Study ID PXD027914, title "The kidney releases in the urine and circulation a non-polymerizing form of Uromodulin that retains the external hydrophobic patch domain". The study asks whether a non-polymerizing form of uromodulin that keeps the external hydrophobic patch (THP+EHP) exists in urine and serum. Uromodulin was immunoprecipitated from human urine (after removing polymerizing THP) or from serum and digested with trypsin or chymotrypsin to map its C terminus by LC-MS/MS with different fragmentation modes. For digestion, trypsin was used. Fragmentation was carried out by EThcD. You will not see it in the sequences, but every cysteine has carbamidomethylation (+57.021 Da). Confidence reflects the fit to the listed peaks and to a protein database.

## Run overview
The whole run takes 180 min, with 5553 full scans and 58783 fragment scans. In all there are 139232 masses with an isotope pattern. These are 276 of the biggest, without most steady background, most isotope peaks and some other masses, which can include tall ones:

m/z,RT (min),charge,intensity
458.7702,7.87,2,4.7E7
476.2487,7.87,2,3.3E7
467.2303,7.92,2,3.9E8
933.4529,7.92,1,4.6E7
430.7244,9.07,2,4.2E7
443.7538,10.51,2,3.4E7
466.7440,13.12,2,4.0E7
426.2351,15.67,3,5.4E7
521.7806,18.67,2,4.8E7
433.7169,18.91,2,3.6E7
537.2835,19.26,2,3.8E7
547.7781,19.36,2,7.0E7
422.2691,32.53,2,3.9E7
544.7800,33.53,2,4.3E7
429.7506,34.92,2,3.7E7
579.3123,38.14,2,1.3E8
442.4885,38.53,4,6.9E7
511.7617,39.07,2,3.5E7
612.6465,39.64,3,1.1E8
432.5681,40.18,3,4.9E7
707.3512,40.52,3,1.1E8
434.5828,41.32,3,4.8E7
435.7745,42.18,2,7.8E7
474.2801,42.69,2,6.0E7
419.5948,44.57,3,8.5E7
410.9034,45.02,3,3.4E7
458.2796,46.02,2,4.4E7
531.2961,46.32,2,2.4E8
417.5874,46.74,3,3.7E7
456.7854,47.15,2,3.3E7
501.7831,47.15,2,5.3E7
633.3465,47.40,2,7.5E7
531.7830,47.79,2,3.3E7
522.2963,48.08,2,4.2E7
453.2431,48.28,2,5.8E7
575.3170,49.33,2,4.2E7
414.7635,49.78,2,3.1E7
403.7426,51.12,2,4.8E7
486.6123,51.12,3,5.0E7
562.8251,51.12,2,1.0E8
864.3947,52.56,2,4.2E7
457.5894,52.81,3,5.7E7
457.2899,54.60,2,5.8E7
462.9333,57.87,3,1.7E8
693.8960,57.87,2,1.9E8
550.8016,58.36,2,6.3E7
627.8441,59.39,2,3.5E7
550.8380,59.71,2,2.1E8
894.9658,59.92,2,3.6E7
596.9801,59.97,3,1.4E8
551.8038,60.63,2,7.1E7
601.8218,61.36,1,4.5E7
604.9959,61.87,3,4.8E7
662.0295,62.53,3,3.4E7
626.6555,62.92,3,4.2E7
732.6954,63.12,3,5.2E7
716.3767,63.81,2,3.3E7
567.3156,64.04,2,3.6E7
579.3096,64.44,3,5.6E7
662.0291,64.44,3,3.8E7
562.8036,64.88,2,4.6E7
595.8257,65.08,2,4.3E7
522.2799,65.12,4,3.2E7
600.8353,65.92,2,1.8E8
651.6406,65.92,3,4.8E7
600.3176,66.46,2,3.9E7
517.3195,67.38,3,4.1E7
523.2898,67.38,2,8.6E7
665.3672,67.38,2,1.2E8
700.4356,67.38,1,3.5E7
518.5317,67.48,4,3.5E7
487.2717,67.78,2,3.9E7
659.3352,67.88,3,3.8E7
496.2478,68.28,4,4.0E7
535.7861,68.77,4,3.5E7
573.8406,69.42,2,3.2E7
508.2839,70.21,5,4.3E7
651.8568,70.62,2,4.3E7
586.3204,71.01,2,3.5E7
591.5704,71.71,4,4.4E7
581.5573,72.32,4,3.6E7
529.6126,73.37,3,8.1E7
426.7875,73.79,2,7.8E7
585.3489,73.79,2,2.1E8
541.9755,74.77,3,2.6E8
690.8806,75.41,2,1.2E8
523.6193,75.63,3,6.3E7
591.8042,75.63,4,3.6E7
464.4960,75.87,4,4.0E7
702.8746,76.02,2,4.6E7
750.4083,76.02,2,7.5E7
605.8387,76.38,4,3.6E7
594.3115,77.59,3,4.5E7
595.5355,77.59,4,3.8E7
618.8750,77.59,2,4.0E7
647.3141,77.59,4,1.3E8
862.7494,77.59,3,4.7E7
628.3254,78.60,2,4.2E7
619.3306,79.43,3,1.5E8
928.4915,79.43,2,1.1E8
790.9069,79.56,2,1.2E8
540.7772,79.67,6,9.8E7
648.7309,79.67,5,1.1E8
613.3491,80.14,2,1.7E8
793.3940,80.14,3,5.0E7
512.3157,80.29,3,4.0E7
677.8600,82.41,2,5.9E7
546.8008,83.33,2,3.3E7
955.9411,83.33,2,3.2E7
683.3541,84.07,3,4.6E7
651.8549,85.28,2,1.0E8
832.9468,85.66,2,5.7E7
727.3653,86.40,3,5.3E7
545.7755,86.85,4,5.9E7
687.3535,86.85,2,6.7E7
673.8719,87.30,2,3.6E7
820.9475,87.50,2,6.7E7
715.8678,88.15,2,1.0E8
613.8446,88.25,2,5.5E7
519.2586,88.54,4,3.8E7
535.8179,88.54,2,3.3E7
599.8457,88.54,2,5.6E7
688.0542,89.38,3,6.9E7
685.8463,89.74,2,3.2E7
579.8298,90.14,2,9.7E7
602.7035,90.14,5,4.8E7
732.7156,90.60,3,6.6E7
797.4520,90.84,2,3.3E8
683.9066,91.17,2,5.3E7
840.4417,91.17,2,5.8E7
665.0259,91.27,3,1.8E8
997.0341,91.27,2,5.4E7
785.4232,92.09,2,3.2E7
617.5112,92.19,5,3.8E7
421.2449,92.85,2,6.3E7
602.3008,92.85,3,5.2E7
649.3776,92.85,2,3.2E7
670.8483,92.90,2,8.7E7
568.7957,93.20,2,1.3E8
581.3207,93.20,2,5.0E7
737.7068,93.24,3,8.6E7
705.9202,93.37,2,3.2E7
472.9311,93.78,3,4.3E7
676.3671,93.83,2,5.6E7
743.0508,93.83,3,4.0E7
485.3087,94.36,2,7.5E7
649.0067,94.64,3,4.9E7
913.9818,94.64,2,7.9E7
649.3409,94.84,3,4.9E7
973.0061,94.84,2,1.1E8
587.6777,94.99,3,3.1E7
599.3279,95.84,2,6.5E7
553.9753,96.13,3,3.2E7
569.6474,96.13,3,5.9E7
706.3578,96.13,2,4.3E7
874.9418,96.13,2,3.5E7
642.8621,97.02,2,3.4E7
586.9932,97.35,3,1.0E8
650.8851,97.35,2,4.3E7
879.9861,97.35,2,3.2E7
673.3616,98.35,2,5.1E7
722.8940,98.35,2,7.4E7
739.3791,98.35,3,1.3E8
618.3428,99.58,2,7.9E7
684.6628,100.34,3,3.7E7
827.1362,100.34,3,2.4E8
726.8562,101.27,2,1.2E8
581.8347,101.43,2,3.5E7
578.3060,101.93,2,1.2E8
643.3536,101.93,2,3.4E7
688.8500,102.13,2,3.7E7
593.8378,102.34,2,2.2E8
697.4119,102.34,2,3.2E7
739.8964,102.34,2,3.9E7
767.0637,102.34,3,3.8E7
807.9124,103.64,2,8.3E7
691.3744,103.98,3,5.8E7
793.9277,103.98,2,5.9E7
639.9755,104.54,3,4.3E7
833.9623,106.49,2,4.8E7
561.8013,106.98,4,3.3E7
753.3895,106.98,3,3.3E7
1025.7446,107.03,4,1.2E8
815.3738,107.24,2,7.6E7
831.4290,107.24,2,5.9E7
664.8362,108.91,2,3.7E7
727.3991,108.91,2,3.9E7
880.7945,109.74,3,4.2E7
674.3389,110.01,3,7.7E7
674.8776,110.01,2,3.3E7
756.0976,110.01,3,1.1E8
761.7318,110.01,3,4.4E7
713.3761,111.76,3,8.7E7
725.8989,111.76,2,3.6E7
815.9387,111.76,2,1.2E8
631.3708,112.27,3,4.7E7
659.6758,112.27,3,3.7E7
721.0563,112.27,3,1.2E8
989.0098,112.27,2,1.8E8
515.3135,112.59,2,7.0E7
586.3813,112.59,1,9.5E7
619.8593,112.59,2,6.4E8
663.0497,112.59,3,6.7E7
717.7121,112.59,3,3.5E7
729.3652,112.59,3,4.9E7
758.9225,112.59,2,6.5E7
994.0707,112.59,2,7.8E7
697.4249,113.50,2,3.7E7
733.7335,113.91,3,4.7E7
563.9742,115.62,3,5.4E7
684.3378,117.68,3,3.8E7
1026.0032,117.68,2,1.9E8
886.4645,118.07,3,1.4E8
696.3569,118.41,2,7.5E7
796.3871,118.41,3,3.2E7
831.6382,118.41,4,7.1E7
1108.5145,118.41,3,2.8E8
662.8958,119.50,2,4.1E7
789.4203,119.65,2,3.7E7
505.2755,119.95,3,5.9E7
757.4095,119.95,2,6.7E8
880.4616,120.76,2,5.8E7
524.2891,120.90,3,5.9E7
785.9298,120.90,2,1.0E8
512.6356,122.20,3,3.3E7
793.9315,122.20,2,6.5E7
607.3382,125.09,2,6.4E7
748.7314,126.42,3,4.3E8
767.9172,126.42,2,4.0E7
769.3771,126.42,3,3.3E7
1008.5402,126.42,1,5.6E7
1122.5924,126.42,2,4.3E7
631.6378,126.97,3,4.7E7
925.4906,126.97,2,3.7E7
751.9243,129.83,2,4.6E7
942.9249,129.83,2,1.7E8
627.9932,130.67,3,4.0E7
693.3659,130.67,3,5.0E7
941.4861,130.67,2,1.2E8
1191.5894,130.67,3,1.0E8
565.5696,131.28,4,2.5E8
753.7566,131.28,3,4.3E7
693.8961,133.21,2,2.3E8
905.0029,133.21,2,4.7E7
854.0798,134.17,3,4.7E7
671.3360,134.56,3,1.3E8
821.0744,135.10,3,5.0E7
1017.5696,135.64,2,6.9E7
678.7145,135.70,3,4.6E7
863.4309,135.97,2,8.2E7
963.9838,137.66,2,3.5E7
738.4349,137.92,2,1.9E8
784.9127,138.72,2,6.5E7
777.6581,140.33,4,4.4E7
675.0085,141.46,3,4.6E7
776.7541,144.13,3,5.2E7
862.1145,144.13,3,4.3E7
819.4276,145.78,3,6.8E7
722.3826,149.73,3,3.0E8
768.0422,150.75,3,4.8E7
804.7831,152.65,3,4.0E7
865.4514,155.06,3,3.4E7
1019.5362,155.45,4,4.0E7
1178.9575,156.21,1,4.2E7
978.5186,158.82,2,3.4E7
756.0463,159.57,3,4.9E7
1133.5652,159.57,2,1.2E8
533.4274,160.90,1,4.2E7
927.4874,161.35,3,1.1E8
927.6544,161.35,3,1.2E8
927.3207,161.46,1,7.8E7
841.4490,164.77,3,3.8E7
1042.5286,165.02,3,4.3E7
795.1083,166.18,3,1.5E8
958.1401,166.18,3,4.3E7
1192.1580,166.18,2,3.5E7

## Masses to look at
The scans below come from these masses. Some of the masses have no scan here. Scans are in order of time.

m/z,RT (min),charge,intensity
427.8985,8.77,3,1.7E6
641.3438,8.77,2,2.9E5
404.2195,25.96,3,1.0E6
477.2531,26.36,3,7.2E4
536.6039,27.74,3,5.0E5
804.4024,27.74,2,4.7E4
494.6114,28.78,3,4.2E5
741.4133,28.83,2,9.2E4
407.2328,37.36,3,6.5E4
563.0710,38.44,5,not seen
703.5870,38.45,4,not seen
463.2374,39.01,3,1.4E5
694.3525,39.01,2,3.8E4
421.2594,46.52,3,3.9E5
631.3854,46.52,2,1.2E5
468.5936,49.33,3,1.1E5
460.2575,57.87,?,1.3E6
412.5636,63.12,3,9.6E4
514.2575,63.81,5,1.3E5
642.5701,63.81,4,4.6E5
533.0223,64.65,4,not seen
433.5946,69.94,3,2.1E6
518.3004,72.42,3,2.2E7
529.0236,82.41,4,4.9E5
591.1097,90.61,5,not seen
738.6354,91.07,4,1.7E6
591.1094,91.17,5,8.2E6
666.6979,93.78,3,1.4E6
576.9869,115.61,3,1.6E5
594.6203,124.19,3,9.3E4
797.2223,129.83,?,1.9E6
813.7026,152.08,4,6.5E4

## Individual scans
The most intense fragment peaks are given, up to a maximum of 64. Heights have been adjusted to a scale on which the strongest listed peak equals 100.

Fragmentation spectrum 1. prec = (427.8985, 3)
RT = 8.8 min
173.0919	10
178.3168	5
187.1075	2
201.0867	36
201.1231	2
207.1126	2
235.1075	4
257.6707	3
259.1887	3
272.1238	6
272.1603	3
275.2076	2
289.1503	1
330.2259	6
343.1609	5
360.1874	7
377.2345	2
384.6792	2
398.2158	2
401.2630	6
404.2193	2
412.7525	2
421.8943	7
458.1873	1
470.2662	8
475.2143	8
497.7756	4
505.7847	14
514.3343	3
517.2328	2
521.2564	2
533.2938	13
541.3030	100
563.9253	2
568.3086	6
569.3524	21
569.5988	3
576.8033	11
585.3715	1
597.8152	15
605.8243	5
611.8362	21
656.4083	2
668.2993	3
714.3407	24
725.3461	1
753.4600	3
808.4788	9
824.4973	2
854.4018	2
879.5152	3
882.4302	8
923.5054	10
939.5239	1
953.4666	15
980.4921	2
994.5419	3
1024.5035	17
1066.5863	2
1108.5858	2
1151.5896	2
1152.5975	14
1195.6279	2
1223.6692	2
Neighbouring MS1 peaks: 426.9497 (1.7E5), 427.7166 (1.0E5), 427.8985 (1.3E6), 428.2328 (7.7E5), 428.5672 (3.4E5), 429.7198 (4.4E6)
Putative peptide: AEAADAPAAPAAKK
Certainty: near certain
Marked peaks: y2 = 275.2076, y5 = 514.3343, y5^2 = 257.6707, y6 = 585.3715, y7 = 656.4083, y8 = 753.4600, y8^2 = 377.2345, y9 = 824.4973, y9^2 = 412.7525, y10 = 939.5239, y10^2 = 470.2662, y11^2 = 505.7847, y12^2 = 541.3030, y13^2 = 605.8243, y13^3 = 404.2193, z2 = 259.1887, z3 = 330.2259, z4 = 401.2630, z6 = 569.3524, z9 = 808.4788, z10 = 923.5054, z11 = 994.5419, z11^2 = 497.7756, z12^2 = 533.2938, z13^2 = 597.8152, b2 = 201.0867, b3 = 272.1238, b4 = 343.1609, b5 = 458.1873, c3 = 289.1503, c4 = 360.1874, c5 = 475.2143, c8 = 714.3407, c10 = 882.4302, c11 = 953.4666, c12 = 1024.5035, c13 = 1152.5975, c13^2 = 576.8033, z12+1 = 1066.5863, z13+1 = 1195.6279, c13-1 = 1151.5896, a2 = 173.0919, prec-18^3 = 421.8943

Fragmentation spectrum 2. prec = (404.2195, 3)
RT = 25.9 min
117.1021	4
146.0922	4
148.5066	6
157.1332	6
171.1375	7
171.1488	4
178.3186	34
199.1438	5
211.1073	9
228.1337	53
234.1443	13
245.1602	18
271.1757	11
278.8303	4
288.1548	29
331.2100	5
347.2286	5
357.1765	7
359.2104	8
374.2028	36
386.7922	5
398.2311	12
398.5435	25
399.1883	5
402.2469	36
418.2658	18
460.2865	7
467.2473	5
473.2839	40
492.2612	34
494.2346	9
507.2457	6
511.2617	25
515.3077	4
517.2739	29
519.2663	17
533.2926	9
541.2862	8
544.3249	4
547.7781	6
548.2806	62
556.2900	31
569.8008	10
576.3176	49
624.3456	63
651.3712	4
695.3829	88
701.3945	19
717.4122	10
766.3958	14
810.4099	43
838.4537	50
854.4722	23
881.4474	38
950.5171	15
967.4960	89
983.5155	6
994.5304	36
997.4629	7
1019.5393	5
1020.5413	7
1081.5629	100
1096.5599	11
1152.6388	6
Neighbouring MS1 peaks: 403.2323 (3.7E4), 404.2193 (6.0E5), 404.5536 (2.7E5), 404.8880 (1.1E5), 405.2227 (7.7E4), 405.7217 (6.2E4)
Putative peptide: VQEHIADALSK
Certainty: toss-up
Other contenders: VQEHIADAISK, toss-up
Marked peaks (first sequence): y2 = 234.1443, y3 = 347.2286, y4 = 418.2658, y5 = 533.2926, y7 = 717.4122, y7^2 = 359.2104, y8 = 854.4722, y9 = 983.5155, y9^2 = 492.2612, y10^2 = 556.2900, z3 = 331.2100, z4 = 402.2469, z5 = 517.2739, z7 = 701.3945, z8 = 838.4537, z9 = 967.4960, z10^2 = 548.2806, b2 = 228.1337, b3 = 357.1765, b4 = 494.2346, c1 = 117.1021, c2 = 245.1602, c3 = 374.2028, c4 = 511.2617, c5 = 624.3456, c6 = 695.3829, c7 = 810.4099, c8 = 881.4474, c9 = 994.5304, c10 = 1081.5629, c10^2 = 541.2862, y10-17^2 = 547.7781, z10+1 = 1096.5599, b2-17 = 211.1073, prec-17^3 = 398.5435

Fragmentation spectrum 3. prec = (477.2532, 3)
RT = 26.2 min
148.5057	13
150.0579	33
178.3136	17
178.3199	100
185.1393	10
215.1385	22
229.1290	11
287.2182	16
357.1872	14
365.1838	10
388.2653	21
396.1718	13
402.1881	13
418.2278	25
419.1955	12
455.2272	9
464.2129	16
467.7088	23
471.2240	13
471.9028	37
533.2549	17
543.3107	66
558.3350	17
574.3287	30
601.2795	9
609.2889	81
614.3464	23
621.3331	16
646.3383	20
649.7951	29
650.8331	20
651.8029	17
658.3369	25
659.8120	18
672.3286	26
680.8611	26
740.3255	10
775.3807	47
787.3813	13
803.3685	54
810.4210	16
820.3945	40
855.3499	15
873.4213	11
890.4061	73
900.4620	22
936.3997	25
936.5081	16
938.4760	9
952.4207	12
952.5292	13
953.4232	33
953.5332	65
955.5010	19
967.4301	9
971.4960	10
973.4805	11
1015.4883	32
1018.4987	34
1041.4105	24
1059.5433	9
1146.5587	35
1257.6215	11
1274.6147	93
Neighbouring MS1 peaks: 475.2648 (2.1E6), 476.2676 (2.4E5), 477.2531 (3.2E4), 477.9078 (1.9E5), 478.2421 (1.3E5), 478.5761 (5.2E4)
Putative peptide: RDVIGHDYVVEK
Certainty: very likely
Marked peaks: y9 = 1059.5433, z5 = 621.3331, z7 = 873.4213, z11 = 1257.6215, c5 = 558.3350, c7 = 810.4210, c8 = 973.4805, c11^2 = 650.8331, b7-18 = 775.3807

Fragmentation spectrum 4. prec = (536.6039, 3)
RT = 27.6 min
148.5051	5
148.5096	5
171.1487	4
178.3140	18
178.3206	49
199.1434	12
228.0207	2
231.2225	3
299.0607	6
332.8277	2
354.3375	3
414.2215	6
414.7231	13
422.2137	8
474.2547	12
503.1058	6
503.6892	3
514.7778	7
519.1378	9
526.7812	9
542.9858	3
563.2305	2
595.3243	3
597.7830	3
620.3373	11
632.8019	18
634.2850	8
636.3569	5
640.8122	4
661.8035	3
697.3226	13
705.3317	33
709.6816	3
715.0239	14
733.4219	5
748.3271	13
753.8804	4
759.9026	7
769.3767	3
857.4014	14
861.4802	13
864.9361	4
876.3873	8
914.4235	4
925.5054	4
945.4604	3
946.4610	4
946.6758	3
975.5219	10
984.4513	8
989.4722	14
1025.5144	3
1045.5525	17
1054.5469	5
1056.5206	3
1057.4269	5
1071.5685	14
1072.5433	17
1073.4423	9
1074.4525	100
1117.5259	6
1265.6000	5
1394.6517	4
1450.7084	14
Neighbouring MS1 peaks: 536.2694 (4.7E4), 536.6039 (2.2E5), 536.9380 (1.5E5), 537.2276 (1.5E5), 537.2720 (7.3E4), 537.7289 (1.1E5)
Putative peptide: VVEECNQIQVHPR
Certainty: near certain
Marked peaks: y5 = 636.3569, y10^2 = 640.8122, y11^2 = 705.3317, z5 = 620.3373, z6 = 733.4219, z7 = 861.4802, z8 = 975.5219, z10^2 = 632.8019, z11^2 = 697.3226, b2 = 199.1434, c4 = 474.2547, c5 = 634.2850, c6 = 748.3271, c7 = 876.3873, c8 = 989.4722, c9 = 1117.5259, c12 = 1450.7084, z10+1 = 1265.6000, z11+1 = 1394.6517, a2 = 171.1487

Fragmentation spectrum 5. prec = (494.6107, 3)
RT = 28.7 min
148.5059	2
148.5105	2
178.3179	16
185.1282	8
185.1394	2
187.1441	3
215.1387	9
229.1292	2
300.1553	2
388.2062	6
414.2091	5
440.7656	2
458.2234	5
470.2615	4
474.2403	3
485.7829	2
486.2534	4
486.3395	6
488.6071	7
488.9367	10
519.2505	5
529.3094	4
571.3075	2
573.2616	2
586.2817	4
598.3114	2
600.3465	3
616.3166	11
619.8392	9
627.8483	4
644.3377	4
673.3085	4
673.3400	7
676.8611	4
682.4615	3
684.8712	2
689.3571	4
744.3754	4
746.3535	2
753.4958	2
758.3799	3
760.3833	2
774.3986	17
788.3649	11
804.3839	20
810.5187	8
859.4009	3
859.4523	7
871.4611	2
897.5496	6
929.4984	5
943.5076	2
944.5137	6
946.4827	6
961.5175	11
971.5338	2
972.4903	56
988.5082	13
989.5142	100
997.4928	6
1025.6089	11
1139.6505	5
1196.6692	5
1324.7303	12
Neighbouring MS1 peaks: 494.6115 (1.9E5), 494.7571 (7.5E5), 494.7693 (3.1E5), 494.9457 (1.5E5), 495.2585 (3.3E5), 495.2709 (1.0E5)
Putative peptide: INLKVPAGSQNGQR
Certainty: near certain
Marked peaks: y4 = 474.2403, y7 = 746.3535, y11^2 = 571.3075, y12^2 = 627.8483, y13^2 = 684.8712, z4 = 458.2234, z5 = 586.2817, z6 = 673.3085, z10 = 997.4928, z12^2 = 619.8392, z13^2 = 676.8611, b9^2 = 440.7656, c4 = 486.3395, c6 = 682.4615, c7 = 753.4958, c8 = 810.5187, c9 = 897.5496, c10 = 1025.6089, c11 = 1139.6505, c12 = 1196.6692, c13 = 1324.7303, prec-18^3 = 488.6071, prec-17^3 = 488.9367
Likely also present: IADGLDAASR (2+), giving b2 = 185.1282, b3 = 300.1553, b5 = 470.2615, y5 = 519.2505, y7 = 689.3571, y8 = 804.3839

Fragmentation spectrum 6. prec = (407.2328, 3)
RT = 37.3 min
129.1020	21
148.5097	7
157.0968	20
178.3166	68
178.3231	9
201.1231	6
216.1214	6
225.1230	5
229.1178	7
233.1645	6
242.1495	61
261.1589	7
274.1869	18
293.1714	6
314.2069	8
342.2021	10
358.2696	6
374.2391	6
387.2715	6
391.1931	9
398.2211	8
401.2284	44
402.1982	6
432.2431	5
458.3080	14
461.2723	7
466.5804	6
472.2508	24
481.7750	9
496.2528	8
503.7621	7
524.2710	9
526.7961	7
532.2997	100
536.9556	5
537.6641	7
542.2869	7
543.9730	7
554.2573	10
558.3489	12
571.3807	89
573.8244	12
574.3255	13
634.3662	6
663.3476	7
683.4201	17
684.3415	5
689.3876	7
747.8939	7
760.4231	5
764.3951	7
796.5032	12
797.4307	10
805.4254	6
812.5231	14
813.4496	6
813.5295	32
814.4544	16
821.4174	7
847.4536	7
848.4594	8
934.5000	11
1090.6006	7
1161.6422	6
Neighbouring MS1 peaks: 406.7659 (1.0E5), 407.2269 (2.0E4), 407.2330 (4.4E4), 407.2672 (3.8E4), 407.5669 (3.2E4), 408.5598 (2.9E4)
Putative peptide: GVTVSAMTGLRK
Certainty: near certain
Marked peaks: y8^2 = 432.2431, y9^2 = 481.7750, z5 = 558.3489, z6 = 689.3876, z7 = 760.4231, z8 = 847.4536, z11^2 = 573.8244, b2 = 157.0968, c4 = 374.2391, c5 = 461.2723, c7 = 663.3476, c8 = 764.3951, c9 = 821.4174, c10 = 934.5000, c11 = 1090.6006, z4+1 = 458.3080, z8+1 = 848.4594, a2 = 129.1020, prec-18^3 = 401.2284, z11^2 13C = 574.3255

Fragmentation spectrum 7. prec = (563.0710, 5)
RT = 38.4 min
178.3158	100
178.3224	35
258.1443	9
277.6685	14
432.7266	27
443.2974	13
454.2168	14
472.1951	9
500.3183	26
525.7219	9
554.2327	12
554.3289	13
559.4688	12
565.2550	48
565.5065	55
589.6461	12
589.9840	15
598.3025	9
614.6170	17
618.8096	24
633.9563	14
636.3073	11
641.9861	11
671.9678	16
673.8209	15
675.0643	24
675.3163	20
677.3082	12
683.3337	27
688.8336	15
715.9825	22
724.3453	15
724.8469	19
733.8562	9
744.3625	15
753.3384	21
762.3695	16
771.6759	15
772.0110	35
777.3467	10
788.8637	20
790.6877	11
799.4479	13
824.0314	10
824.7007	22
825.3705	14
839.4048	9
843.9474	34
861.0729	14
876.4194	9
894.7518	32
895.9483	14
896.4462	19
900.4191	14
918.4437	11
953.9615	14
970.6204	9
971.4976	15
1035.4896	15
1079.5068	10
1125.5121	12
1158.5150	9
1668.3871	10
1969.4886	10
Putative peptide: VKPTGAPMDGQHETQVPDYSKDPEGK
Certainty: very likely
Marked peaks: y18^3 = 677.3082, y20^3 = 753.3384, z7 = 744.3625, z8^2 = 454.2168, z12^2 = 673.8209, z13^2 = 724.3453, z14^2 = 788.8637, z16^3 = 614.6170, z18^3 = 671.9678, z21^3 = 771.6759, z22^3 = 790.6877, b6 = 554.3289, b6^2 = 277.6685, c4 = 443.2974, c5 = 500.3183, c8 = 799.4479, c10 = 971.4976, c12^2 = 618.8096, c13^2 = 683.3337, c14^2 = 733.8562, c17^2 = 895.9483, c25^3 = 894.7518, prec-18^5 = 559.4688, z13^2 13C = 724.8469, z21^3 13C = 772.0110, c17^2 13C = 896.4462

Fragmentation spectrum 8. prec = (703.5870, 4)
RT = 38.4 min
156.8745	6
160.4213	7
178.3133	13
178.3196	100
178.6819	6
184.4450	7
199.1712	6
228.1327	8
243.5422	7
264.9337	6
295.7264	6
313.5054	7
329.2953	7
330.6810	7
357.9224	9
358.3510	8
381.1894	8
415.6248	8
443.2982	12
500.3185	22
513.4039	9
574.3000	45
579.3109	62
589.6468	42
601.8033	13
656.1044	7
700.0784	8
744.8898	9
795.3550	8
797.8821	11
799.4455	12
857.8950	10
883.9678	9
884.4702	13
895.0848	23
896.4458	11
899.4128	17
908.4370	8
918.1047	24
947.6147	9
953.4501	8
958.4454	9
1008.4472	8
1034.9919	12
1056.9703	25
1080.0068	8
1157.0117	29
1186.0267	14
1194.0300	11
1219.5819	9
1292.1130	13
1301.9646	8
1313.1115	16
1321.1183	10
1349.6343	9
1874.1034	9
Same neutral mass as scan 7, in a different charge state and at about the same time. Shared peaks include that scan's c4, c5 and c8.
Putative peptide: VKPTGAPMDGQHETQVPDYSKDPEGK
Certainty: very likely
Marked peaks: z21^2 = 1157.0117, z25^3 = 899.4128, b12 = 1219.5819, c4 = 443.2982, c5 = 500.3185, c8 = 799.4455, c15^2 = 797.8821, c18^2 = 953.4501, c19^2 = 1034.9919, c24^2 = 1313.1115, z8+1 = 908.4370

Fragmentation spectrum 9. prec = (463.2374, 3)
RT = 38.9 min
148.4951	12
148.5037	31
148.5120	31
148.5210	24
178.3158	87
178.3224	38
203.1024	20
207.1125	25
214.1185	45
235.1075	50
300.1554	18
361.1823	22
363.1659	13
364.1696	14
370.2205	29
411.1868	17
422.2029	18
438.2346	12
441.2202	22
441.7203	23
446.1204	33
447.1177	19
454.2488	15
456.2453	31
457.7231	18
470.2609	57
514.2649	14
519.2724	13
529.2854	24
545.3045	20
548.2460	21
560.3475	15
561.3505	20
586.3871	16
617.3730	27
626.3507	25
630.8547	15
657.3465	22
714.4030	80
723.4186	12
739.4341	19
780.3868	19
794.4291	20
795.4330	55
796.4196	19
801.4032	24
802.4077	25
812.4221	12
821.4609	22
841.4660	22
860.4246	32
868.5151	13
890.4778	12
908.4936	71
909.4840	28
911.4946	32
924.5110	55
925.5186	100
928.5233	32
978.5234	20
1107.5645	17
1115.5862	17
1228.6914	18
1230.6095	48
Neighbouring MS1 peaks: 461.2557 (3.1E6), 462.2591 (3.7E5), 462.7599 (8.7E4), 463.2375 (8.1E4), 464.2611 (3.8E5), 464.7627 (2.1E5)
Putative peptide: YTEHAIQAIADR
Certainty: near certain
Marked peaks: y3 = 361.1823, y5 = 545.3045, z5 = 529.2854, z6 = 657.3465, z8 = 841.4660, z9 = 978.5234, z10 = 1107.5645, b7^2 = 422.2029, b8^2 = 457.7231, b9^2 = 514.2649, c3 = 411.1868, c4 = 548.2460, c7 = 860.4246, c10 = 1115.5862, c11 = 1230.6095
Likely also present: ADLGVPEPK (2+), giving b3 = 300.1554, b5 = 456.2453, y4 = 470.2609, y6 = 626.3507, y7 = 739.4341

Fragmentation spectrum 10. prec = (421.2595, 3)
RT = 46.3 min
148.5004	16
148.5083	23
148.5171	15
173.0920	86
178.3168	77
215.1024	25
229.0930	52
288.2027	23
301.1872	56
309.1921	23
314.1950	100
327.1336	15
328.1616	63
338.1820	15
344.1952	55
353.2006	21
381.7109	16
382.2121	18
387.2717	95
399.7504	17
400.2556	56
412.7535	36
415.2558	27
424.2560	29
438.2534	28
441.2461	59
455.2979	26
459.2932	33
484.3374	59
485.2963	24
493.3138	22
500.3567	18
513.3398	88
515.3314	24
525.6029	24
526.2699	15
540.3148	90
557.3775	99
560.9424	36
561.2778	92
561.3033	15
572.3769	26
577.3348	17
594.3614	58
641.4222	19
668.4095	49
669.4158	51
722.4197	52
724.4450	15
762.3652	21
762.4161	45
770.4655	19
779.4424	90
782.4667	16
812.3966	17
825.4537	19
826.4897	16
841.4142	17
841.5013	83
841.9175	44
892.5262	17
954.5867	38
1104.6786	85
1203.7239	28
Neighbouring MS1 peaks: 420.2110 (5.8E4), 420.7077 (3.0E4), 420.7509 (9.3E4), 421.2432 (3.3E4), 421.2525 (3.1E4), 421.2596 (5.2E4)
Putative peptide: KYLATQGIVIR
Certainty: near certain
Marked peaks: y2 = 288.2027, y3 = 387.2717, y4 = 500.3567, y5 = 557.3775, z4 = 484.3374, z6 = 669.4158, z7 = 770.4655, z8 = 841.5013, z9 = 954.5867, b5 = 577.3348, b6^2 = 353.2006, b7 = 762.4161, b7^2 = 381.7109, b8^2 = 438.2534, c2 = 309.1921, c4 = 493.3138, c5 = 594.3614, c6 = 722.4197, c7 = 779.4424, c8 = 892.5262, c10 = 1104.6786, y6-17 = 668.4095, b6-18^2 = 344.1952, prec-18^3 = 415.2558, AT internal = 173.0920

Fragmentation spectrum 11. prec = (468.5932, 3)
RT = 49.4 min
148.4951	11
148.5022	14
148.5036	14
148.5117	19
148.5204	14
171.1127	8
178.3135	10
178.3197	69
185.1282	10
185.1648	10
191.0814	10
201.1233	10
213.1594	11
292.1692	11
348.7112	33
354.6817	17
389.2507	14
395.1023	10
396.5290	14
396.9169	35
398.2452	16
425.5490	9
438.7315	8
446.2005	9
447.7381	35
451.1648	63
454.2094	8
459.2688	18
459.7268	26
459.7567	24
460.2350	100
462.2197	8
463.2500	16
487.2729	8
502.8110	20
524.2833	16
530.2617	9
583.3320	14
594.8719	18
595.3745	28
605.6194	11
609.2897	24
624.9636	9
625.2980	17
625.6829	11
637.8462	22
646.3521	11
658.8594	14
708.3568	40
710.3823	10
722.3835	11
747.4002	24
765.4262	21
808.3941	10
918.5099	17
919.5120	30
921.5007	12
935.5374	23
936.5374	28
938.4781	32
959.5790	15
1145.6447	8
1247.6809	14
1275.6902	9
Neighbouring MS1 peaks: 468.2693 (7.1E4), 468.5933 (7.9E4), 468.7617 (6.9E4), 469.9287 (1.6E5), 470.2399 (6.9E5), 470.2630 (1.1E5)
Putative peptide: ARGGQLIVFADEK
Certainty: near certain
Marked peaks: y4 = 462.2197, y5 = 609.2897, y6 = 708.3568, y6^2 = 354.6817, z4 = 446.2005, z8 = 918.5099, z8^2 = 459.7567, z12^2 = 658.8594, b6 = 583.3320, b6^2 = 292.1692, b7^2 = 348.7112, b8^2 = 398.2452, c5 = 487.2729, c9 = 959.5790, c11 = 1145.6447, c12^2 = 637.8462, z8+1 = 919.5120

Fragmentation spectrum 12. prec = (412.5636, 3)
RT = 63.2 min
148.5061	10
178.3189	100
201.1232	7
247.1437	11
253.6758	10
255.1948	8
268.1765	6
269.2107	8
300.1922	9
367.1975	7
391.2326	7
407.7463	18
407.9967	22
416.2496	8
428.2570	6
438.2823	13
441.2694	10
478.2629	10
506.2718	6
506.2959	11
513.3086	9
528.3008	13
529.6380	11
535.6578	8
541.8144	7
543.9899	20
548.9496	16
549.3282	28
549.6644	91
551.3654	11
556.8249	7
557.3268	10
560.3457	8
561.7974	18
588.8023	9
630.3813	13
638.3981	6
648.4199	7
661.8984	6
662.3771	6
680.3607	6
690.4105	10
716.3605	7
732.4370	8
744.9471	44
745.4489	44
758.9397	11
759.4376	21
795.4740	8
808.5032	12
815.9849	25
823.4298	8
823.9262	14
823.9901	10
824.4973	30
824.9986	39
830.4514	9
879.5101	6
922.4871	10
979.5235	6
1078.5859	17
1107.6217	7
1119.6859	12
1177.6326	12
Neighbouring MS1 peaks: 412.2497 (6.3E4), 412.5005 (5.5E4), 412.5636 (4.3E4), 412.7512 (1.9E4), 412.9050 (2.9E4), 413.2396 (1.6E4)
Putative peptide: LGLDLTEYRR
Certainty: very likely
Marked peaks: y9^2 = 561.7974, z3 = 478.2629, c4 = 416.2496, c6 = 630.3813, c8 = 922.4871, c9 = 1078.5859

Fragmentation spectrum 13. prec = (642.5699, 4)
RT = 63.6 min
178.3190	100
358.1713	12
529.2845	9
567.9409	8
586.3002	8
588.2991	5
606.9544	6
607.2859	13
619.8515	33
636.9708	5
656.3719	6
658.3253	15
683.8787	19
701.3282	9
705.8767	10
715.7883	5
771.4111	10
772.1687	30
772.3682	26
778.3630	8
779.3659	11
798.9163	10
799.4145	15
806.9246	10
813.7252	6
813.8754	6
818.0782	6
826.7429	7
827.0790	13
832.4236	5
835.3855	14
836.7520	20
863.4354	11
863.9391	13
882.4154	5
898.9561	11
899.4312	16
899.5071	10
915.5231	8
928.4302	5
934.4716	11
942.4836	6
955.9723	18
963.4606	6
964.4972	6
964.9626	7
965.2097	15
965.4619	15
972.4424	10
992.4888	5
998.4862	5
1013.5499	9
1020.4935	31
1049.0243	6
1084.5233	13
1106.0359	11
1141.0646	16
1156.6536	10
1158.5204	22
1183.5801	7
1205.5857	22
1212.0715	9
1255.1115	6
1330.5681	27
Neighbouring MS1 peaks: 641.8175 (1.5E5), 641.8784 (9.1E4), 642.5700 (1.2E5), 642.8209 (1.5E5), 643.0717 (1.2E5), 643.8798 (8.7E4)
Putative peptide: KDPMPDAAEWDGKPNKIEQLER
Certainty: near certain
Marked peaks: y7 = 915.5231, y11^2 = 656.3719, y13^2 = 806.9246, y16^2 = 942.4836, y21^3 = 813.7252, z4 = 529.2845, z5 = 658.3253, z6 = 771.4111, z7 = 899.5071, z8 = 1013.5499, z10^2 = 619.8515, z12^2 = 705.8767, z13^2 = 798.9163, z14^2 = 863.4354, z15^2 = 898.9561, z16^2 = 934.4716, z19^2 = 1106.0359, z21^2 = 1212.0715, c5 = 586.3002, c6 = 701.3282, c7 = 772.3682, c9 = 972.4424, c10 = 1158.5204, c12 = 1330.5681, c14^2 = 778.3630, c15^2 = 835.3855, c16^2 = 899.4312, c17^2 = 955.9723, c18^2 = 1020.4935, c19^2 = 1084.5233, c20^2 = 1141.0646, c21^2 = 1205.5857, z13^2 13C = 799.4145, z14^2 13C = 863.9391

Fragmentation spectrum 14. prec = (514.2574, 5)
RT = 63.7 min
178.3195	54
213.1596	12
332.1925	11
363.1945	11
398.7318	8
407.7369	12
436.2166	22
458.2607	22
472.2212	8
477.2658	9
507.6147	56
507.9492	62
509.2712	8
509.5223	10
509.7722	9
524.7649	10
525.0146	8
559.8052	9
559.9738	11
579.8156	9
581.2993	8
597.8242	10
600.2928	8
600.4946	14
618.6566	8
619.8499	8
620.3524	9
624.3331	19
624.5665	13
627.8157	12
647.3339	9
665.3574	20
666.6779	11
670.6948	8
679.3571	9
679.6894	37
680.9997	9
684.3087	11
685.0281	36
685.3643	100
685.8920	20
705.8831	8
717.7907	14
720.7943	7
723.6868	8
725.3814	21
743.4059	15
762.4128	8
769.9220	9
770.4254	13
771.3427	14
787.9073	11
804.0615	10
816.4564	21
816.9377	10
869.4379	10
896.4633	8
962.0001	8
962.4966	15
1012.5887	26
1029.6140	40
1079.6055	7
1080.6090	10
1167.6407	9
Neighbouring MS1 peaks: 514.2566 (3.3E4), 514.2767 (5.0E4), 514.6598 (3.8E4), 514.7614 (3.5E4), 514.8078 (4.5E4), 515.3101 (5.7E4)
Putative peptide: KDPMPDAAEWDGKPNKIEQLER
Certainty: very likely
Marked peaks: y7^2 = 458.2607, y14^3 = 581.2993, z10^2 = 619.8499, z12^2 = 705.8831, b4 = 472.2212, b6 = 684.3087, c21^3 = 804.0615, z10^2 13C = 620.3524

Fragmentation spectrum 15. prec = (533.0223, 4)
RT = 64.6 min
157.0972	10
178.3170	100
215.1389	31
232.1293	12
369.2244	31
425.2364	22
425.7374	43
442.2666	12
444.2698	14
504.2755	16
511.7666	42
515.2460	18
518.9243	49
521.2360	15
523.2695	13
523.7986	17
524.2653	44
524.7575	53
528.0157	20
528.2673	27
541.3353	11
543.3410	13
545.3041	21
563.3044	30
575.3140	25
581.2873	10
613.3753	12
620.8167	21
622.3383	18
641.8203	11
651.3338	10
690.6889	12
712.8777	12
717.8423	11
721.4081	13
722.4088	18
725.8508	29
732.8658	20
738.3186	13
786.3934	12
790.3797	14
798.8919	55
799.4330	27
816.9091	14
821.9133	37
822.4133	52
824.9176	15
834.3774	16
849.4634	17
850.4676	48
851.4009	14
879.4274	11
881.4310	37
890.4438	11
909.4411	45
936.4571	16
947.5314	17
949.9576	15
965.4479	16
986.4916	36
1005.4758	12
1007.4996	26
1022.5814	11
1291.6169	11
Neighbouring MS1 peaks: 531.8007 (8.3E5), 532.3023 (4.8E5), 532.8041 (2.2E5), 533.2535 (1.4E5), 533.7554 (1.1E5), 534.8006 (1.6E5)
Putative peptide: TLHEVVSGERDALM(+15.99)ADITR
Certainty: near certain
Marked peaks: y4 = 504.2755, y5 = 575.3140, y13^2 = 725.8508, y15^2 = 824.9176, z8 = 890.4438, z9 = 1005.4758, z10^2 = 581.2873, z13^2 = 717.8423, z15^2 = 816.9091, z16^2 = 881.4310, z17^2 = 949.9576, b2 = 215.1389, b14^3 = 518.9243, c3 = 369.2244, c10^2 = 563.3044, c11^2 = 620.8167, c13^2 = 712.8777, c14^2 = 786.3934, c15^2 = 821.9133, c16^2 = 879.4274, c18^2 = 986.4916, c15^2 13C = 822.4133

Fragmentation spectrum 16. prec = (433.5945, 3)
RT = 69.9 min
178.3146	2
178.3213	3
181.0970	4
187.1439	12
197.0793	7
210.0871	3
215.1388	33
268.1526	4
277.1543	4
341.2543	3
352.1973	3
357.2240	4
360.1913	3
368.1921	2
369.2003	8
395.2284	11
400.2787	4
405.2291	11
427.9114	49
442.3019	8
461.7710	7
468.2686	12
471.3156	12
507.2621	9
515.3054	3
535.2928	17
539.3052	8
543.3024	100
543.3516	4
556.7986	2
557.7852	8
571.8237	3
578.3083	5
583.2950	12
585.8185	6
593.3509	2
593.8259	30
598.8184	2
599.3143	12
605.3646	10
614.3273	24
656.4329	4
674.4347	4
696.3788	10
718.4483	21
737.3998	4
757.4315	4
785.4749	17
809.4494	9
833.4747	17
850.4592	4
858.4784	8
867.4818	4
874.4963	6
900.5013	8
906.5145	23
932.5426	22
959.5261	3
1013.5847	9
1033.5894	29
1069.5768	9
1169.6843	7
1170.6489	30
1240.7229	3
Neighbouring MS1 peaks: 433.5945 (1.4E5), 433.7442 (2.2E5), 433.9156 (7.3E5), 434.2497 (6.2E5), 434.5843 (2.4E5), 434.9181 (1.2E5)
Putative peptide: PLITTIEDLRK
Certainty: near certain
Marked peaks: y7 = 874.4963, z3 = 400.2787, z4 = 515.3054, z6 = 757.4315, z7 = 858.4784, z8 = 959.5261, z10^2 = 593.3509, c3 = 341.2543, c4 = 442.3019, c5 = 543.3516, c6 = 656.4329, c7 = 785.4749, c8 = 900.5013, c9 = 1013.5847, c10 = 1169.6843

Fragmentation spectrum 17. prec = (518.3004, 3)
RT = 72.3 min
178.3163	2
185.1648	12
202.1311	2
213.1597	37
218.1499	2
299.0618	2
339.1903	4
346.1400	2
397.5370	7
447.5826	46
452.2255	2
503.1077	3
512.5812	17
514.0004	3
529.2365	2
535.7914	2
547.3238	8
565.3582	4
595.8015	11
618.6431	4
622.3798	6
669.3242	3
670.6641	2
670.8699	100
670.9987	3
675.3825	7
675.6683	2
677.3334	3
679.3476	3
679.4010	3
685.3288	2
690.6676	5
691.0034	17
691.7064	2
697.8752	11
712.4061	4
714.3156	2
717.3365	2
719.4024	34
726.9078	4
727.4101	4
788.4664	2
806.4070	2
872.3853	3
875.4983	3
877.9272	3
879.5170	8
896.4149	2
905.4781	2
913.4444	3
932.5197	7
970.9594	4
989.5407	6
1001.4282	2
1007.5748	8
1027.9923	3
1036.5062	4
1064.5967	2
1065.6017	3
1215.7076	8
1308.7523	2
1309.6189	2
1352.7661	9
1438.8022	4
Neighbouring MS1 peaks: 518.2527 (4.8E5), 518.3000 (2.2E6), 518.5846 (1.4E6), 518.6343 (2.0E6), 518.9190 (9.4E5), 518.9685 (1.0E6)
Putative peptide: VLPYGQLSGGIIHAK
Certainty: near certain
Marked peaks: y2 = 218.1499, y13^2 = 670.8699, y13^3 = 447.5826, y14^2 = 727.4101, z2 = 202.1311, z3 = 339.1903, z5 = 565.3582, z6 = 622.3798, z7 = 679.4010, z9 = 879.5170, z10 = 1007.5748, z11 = 1064.5967, z14^2 = 719.4024, b2 = 213.1597, c5 = 547.3238, c6 = 675.3825, c7 = 788.4664, c8 = 875.4983, c9 = 932.5197, c10 = 989.5407, c12 = 1215.7076, c13 = 1352.7661, c14^2 = 712.4061, z11+1 = 1065.6017, z14+1 = 1438.8022, a2 = 185.1648

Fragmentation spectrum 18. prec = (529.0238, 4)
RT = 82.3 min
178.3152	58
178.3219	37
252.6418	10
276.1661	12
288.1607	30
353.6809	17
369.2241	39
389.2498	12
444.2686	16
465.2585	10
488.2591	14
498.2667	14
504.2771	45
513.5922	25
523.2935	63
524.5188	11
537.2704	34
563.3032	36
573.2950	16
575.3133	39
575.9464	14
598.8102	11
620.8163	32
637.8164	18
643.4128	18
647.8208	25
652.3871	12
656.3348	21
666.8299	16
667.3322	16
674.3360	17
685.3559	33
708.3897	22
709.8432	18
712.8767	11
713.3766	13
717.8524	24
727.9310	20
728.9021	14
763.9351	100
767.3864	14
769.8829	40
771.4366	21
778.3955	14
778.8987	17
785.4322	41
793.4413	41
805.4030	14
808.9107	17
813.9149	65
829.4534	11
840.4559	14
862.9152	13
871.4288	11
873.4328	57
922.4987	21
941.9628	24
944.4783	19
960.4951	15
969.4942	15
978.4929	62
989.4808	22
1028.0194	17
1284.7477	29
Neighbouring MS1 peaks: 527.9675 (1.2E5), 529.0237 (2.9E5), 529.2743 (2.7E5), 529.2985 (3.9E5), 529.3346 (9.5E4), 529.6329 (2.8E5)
Compared with scan 15, this peptide measures about 15.99 Da lighter. Shared peaks include scan 15's c3, c10^2, c11^2, c13^2, y4 and y5. Shifted by that mass, divided by the ion's charge: scan 15's b14^3 to 513.5922, c14^2 to 778.3955, c15^2 to 813.9149, c16^2 to 871.4288, c18^2 to 978.4929.
Putative peptide: TLHEVVSGERDALMADITR
Certainty: near certain
Marked peaks: y2 = 276.1661, y3 = 389.2498, y4 = 504.2771, y4^2 = 252.6418, y5 = 575.3133, y5^2 = 288.1607, y6^2 = 353.6809, y12^2 = 674.3360, y13^2 = 717.8524, y14^2 = 767.3864, z4 = 488.2591, z9 = 989.4808, z10^2 = 573.2950, z11^2 = 637.8164, z13^2 = 709.8432, z15^2 = 808.9107, z16^2 = 873.4328, z17^2 = 941.9628, b12^2 = 647.8208, b14^2 = 769.8829, b14^3 = 513.5922, b15^2 = 805.4030, b15^3 = 537.2704, b16^2 = 862.9152, c3 = 369.2241, c4 = 498.2667, c8 = 840.4559, c9 = 969.4942, c10^2 = 563.3032, c11^2 = 620.8163, c12^2 = 656.3348, c13^2 = 712.8767, c14^2 = 778.3955, c15^2 = 813.9149, c16^2 = 871.4288, c18^2 = 978.4929, prec-18^4 = 524.5188, c13^2 13C = 713.3766, c14^2 13C = 778.8987

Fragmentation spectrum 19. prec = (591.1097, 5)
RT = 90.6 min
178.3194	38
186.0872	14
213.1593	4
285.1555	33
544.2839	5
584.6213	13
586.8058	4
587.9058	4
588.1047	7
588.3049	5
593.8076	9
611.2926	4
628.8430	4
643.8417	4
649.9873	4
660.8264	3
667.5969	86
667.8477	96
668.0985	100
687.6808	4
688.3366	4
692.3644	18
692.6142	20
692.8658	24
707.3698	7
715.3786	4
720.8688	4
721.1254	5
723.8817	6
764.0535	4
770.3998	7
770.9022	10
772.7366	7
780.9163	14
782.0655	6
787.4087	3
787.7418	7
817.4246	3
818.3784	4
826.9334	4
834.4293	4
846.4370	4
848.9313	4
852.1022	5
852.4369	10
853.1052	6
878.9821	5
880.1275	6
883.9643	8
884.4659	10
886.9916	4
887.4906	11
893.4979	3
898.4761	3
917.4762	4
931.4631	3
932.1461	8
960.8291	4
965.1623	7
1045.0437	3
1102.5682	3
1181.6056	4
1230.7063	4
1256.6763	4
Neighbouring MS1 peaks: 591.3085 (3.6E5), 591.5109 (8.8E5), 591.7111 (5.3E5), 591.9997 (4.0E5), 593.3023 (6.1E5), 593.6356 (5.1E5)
Putative peptide: GQVPLPFHLSYDPAQVKPGHTYSVSAR
Certainty: very likely
Marked peaks: y13^2 = 715.3786, z11^2 = 593.8076, z13^2 = 707.3698, z16^2 = 848.9313, z23^3 = 852.1022, z25^3 = 917.4762, b2 = 186.0872, b3 = 285.1555, c8 = 893.4979, c11 = 1256.6763, c11^2 = 628.8430, c14^2 = 770.3998, c15^2 = 834.4293, c16^2 = 883.9643, c22^3 = 817.4246, c23^3 = 846.4370, c26^3 = 932.1461, c14^2 13C = 770.9022, z23^3 13C = 852.4369, c16^2 13C = 884.4659

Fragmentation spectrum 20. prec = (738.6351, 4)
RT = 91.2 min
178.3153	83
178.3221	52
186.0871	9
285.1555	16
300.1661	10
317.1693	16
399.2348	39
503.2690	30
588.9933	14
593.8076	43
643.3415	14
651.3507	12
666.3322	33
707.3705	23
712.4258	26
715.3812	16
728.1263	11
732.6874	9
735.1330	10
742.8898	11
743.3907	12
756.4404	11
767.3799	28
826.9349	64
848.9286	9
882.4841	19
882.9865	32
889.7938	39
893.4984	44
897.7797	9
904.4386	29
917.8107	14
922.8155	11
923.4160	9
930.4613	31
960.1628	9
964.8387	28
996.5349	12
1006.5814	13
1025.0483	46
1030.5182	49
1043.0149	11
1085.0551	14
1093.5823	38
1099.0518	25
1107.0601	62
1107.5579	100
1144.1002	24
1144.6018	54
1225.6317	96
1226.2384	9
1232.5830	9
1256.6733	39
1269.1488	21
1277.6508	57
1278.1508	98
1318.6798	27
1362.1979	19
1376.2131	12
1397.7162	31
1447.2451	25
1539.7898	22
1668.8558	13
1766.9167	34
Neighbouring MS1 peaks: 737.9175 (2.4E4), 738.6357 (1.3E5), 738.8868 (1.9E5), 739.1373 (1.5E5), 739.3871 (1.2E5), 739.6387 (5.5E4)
Same neutral mass as scan 19, in a different charge state. Shared peaks include scan 19's b2, b3, c8, c11, y13^2, z11^2, z13^2 and z16^2.
Putative peptide: GQVPLPFHLSYDPAQVKPGHTYSVSAR
Certainty: near certain
Marked peaks: y12^2 = 651.3507, y13^2 = 715.3812, y20^2 = 1107.0601, y24^3 = 889.7938, y25^3 = 922.8155, z3 = 317.1693, z5 = 503.2690, z6 = 666.3322, z7 = 767.3799, z8 = 904.4386, z11^2 = 593.8076, z12^2 = 643.3415, z13^2 = 707.3705, z14^2 = 742.8898, z16^2 = 848.9286, z17^2 = 930.4613, z19^2 = 1030.5182, z20^2 = 1099.0518, z23^2 = 1277.6508, z26^3 = 960.1628, b2 = 186.0871, b3 = 285.1555, b20^2 = 1085.0551, c4 = 399.2348, c7 = 756.4404, c8 = 893.4984, c9 = 1006.5814, c11 = 1256.6733, c14 = 1539.7898, c16 = 1766.9167, c18^2 = 996.5349, c19^2 = 1025.0483, c20^2 = 1093.5823, c21^2 = 1144.1002, c22^2 = 1225.6317, c23^2 = 1269.1488, c24^2 = 1318.6798, c25^2 = 1362.1979, c26^2 = 1397.7162, z14^2 13C = 743.3907, y20^2 13C = 1107.5579, c21^2 13C = 1144.6018, z23^2 13C = 1278.1508

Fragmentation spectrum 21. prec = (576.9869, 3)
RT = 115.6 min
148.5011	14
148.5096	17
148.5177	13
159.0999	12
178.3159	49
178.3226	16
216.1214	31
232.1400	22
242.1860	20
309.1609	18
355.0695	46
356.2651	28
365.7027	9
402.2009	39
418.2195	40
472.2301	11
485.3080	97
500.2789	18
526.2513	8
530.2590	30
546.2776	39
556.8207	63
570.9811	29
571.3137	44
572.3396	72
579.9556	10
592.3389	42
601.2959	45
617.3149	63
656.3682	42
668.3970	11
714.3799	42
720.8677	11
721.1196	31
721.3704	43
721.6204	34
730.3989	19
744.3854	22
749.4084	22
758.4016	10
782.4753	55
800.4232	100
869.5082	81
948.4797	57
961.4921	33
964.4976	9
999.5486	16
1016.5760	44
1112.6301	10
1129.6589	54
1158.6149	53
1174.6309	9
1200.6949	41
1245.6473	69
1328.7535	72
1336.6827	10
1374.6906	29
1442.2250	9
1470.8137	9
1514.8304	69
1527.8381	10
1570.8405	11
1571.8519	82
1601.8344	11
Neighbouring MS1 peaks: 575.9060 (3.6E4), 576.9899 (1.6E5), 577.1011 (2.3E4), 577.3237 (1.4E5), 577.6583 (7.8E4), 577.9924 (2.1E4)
Putative peptide: IKPESLPSFLAQWGR
Certainty: near certain
Marked peaks: y2 = 232.1400, y3 = 418.2195, y4 = 546.2776, y5 = 617.3149, y5^2 = 309.1609, y6 = 730.3989, y6^2 = 365.7027, y8 = 964.4976, y10 = 1174.6309, y13^2 = 744.3854, z1 = 159.0999, z2 = 216.1214, z3 = 402.2009, z4 = 530.2590, z5 = 601.2959, z6 = 714.3799, z8 = 948.4797, z10 = 1158.6149, z11 = 1245.6473, z12 = 1374.6906, z14^2 = 800.4232, b2 = 242.1860, b6 = 668.3970, b9 = 999.5486, b9^2 = 500.2789, b10 = 1112.6301, b10^2 = 556.8207, b11^2 = 592.3389, b12^2 = 656.3682, b13^2 = 749.4084, c3 = 356.2651, c4 = 485.3080, c5 = 572.3396, c7 = 782.4753, c8 = 869.5082, c9 = 1016.5760, c10 = 1129.6589, c11 = 1200.6949, c12 = 1328.7535, c13 = 1514.8304, c14 = 1571.8519, c14-1 = 1570.8405, prec-18^3 = 570.9811, prec-17^3 = 571.3137

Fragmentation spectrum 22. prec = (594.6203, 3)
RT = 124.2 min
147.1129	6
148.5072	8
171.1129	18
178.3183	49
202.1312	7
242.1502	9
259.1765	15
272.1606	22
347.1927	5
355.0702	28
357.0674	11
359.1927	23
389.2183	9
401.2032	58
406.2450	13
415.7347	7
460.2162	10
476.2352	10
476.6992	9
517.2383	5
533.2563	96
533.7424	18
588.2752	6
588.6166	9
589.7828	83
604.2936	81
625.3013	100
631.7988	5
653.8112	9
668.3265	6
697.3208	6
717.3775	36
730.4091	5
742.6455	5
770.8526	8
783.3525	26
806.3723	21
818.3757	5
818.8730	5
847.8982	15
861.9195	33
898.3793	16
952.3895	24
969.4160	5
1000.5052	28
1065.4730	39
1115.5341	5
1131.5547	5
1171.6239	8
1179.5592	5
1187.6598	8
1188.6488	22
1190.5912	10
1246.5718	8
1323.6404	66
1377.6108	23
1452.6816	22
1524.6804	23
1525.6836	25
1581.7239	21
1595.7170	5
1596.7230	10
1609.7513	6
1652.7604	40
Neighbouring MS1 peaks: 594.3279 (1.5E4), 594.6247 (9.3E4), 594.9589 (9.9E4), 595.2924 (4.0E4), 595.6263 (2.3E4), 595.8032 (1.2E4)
Putative peptide: AVAFMMDDALLAGEEAK
Certainty: near certain
Marked peaks: y1 = 147.1129, y3 = 347.1927, y4 = 476.2352, y5 = 533.2563, y6 = 604.2936, y7 = 717.3775, y7^2 = 359.1927, y8^2 = 415.7347, y11 = 1131.5547, y12^2 = 631.7988, y13^2 = 697.3208, y14^2 = 770.8526, y15^2 = 806.3723, z2 = 202.1312, z4 = 460.2162, z5 = 517.2383, z6 = 588.2752, z10 = 1000.5052, z11 = 1115.5341, z12 = 1246.5718, z13 = 1377.6108, z14 = 1524.6804, z15 = 1595.7170, z16^2 = 847.8982, b2 = 171.1129, b3 = 242.1502, b4 = 389.2183, b9 = 952.3895, b10 = 1065.4730, c3 = 259.1765, c4 = 406.2450, c6 = 668.3265, c7 = 783.3525, c8 = 898.3793, c9 = 969.4160, c13 = 1323.6404, c14 = 1452.6816, c15 = 1581.7239, c16 = 1652.7604, z14+1 = 1525.6836, z15+1 = 1596.7230, prec-18^3 = 588.6166

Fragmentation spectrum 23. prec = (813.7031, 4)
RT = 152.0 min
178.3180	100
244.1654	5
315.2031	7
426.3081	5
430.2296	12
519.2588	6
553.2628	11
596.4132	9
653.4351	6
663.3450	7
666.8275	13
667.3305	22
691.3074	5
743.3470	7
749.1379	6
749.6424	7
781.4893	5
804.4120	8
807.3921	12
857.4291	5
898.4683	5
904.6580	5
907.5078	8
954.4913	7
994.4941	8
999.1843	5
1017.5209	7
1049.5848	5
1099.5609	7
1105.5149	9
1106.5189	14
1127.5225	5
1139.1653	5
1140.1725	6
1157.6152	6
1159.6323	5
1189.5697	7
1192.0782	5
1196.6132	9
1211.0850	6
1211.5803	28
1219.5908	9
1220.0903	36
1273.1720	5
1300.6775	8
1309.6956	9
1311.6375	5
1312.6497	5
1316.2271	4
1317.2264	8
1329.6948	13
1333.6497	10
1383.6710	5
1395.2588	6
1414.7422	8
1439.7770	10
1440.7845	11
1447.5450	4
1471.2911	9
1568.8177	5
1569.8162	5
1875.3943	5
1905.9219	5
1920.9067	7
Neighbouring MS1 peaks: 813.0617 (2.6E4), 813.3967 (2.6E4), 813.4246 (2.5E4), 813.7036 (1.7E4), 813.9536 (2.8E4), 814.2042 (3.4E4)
Putative peptide: VPVIGIGAGSATDGQVLVLHDMLGLSITGHVPK
Certainty: very likely
Marked peaks: y2 = 244.1654, y25^2 = 1273.1720, z17^2 = 907.5078, z20^2 = 1049.5848, z22^2 = 1157.6152, z26^2 = 1300.6775, c4 = 426.3081, c6 = 596.4132, c7 = 653.4351, c9 = 781.4893, c16 = 1439.7770, c24^2 = 1159.6323, c27^2 = 1316.2271, c29^2 = 1395.2588, c16 13C = 1440.7845

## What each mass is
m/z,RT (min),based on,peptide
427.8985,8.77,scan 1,AEAADAPAAPAAKK
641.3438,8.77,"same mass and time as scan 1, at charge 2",AEAADAPAAPAAKK
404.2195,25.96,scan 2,VQEHIADALSK (I or L uncertain)
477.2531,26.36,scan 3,RDVIGHDYVVEK
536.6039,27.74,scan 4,VVEECNQIQVHPR
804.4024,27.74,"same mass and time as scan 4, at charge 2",VVEECNQIQVHPR
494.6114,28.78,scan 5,INLKVPAGSQNGQR
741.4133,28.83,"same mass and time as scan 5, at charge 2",INLKVPAGSQNGQR
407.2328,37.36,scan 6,GVTVSAMTGLRK
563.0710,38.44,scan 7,VKPTGAPMDGQHETQVPDYSKDPEGK
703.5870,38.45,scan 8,VKPTGAPMDGQHETQVPDYSKDPEGK
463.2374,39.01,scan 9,YTEHAIQAIADR
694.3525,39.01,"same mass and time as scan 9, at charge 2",YTEHAIQAIADR
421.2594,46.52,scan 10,KYLATQGIVIR
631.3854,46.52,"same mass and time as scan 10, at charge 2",KYLATQGIVIR
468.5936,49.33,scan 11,ARGGQLIVFADEK
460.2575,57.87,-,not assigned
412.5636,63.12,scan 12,LGLDLTEYRR
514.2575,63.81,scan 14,KDPMPDAAEWDGKPNKIEQLER
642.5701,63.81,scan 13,KDPMPDAAEWDGKPNKIEQLER
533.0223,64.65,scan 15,TLHEVVSGERDALM(+15.99)ADITR
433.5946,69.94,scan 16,PLITTIEDLRK
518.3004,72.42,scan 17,VLPYGQLSGGIIHAK
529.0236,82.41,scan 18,TLHEVVSGERDALMADITR
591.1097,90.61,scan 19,GQVPLPFHLSYDPAQVKPGHTYSVSAR
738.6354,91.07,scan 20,GQVPLPFHLSYDPAQVKPGHTYSVSAR
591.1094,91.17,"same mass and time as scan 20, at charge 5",GQVPLPFHLSYDPAQVKPGHTYSVSAR
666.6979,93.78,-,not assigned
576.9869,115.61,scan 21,IKPESLPSFLAQWGR
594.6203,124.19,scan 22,AVAFMMDDALLAGEEAK
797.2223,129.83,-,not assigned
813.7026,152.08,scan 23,VPVIGIGAGSATDGQVLVLHDMLGLSITGHVPK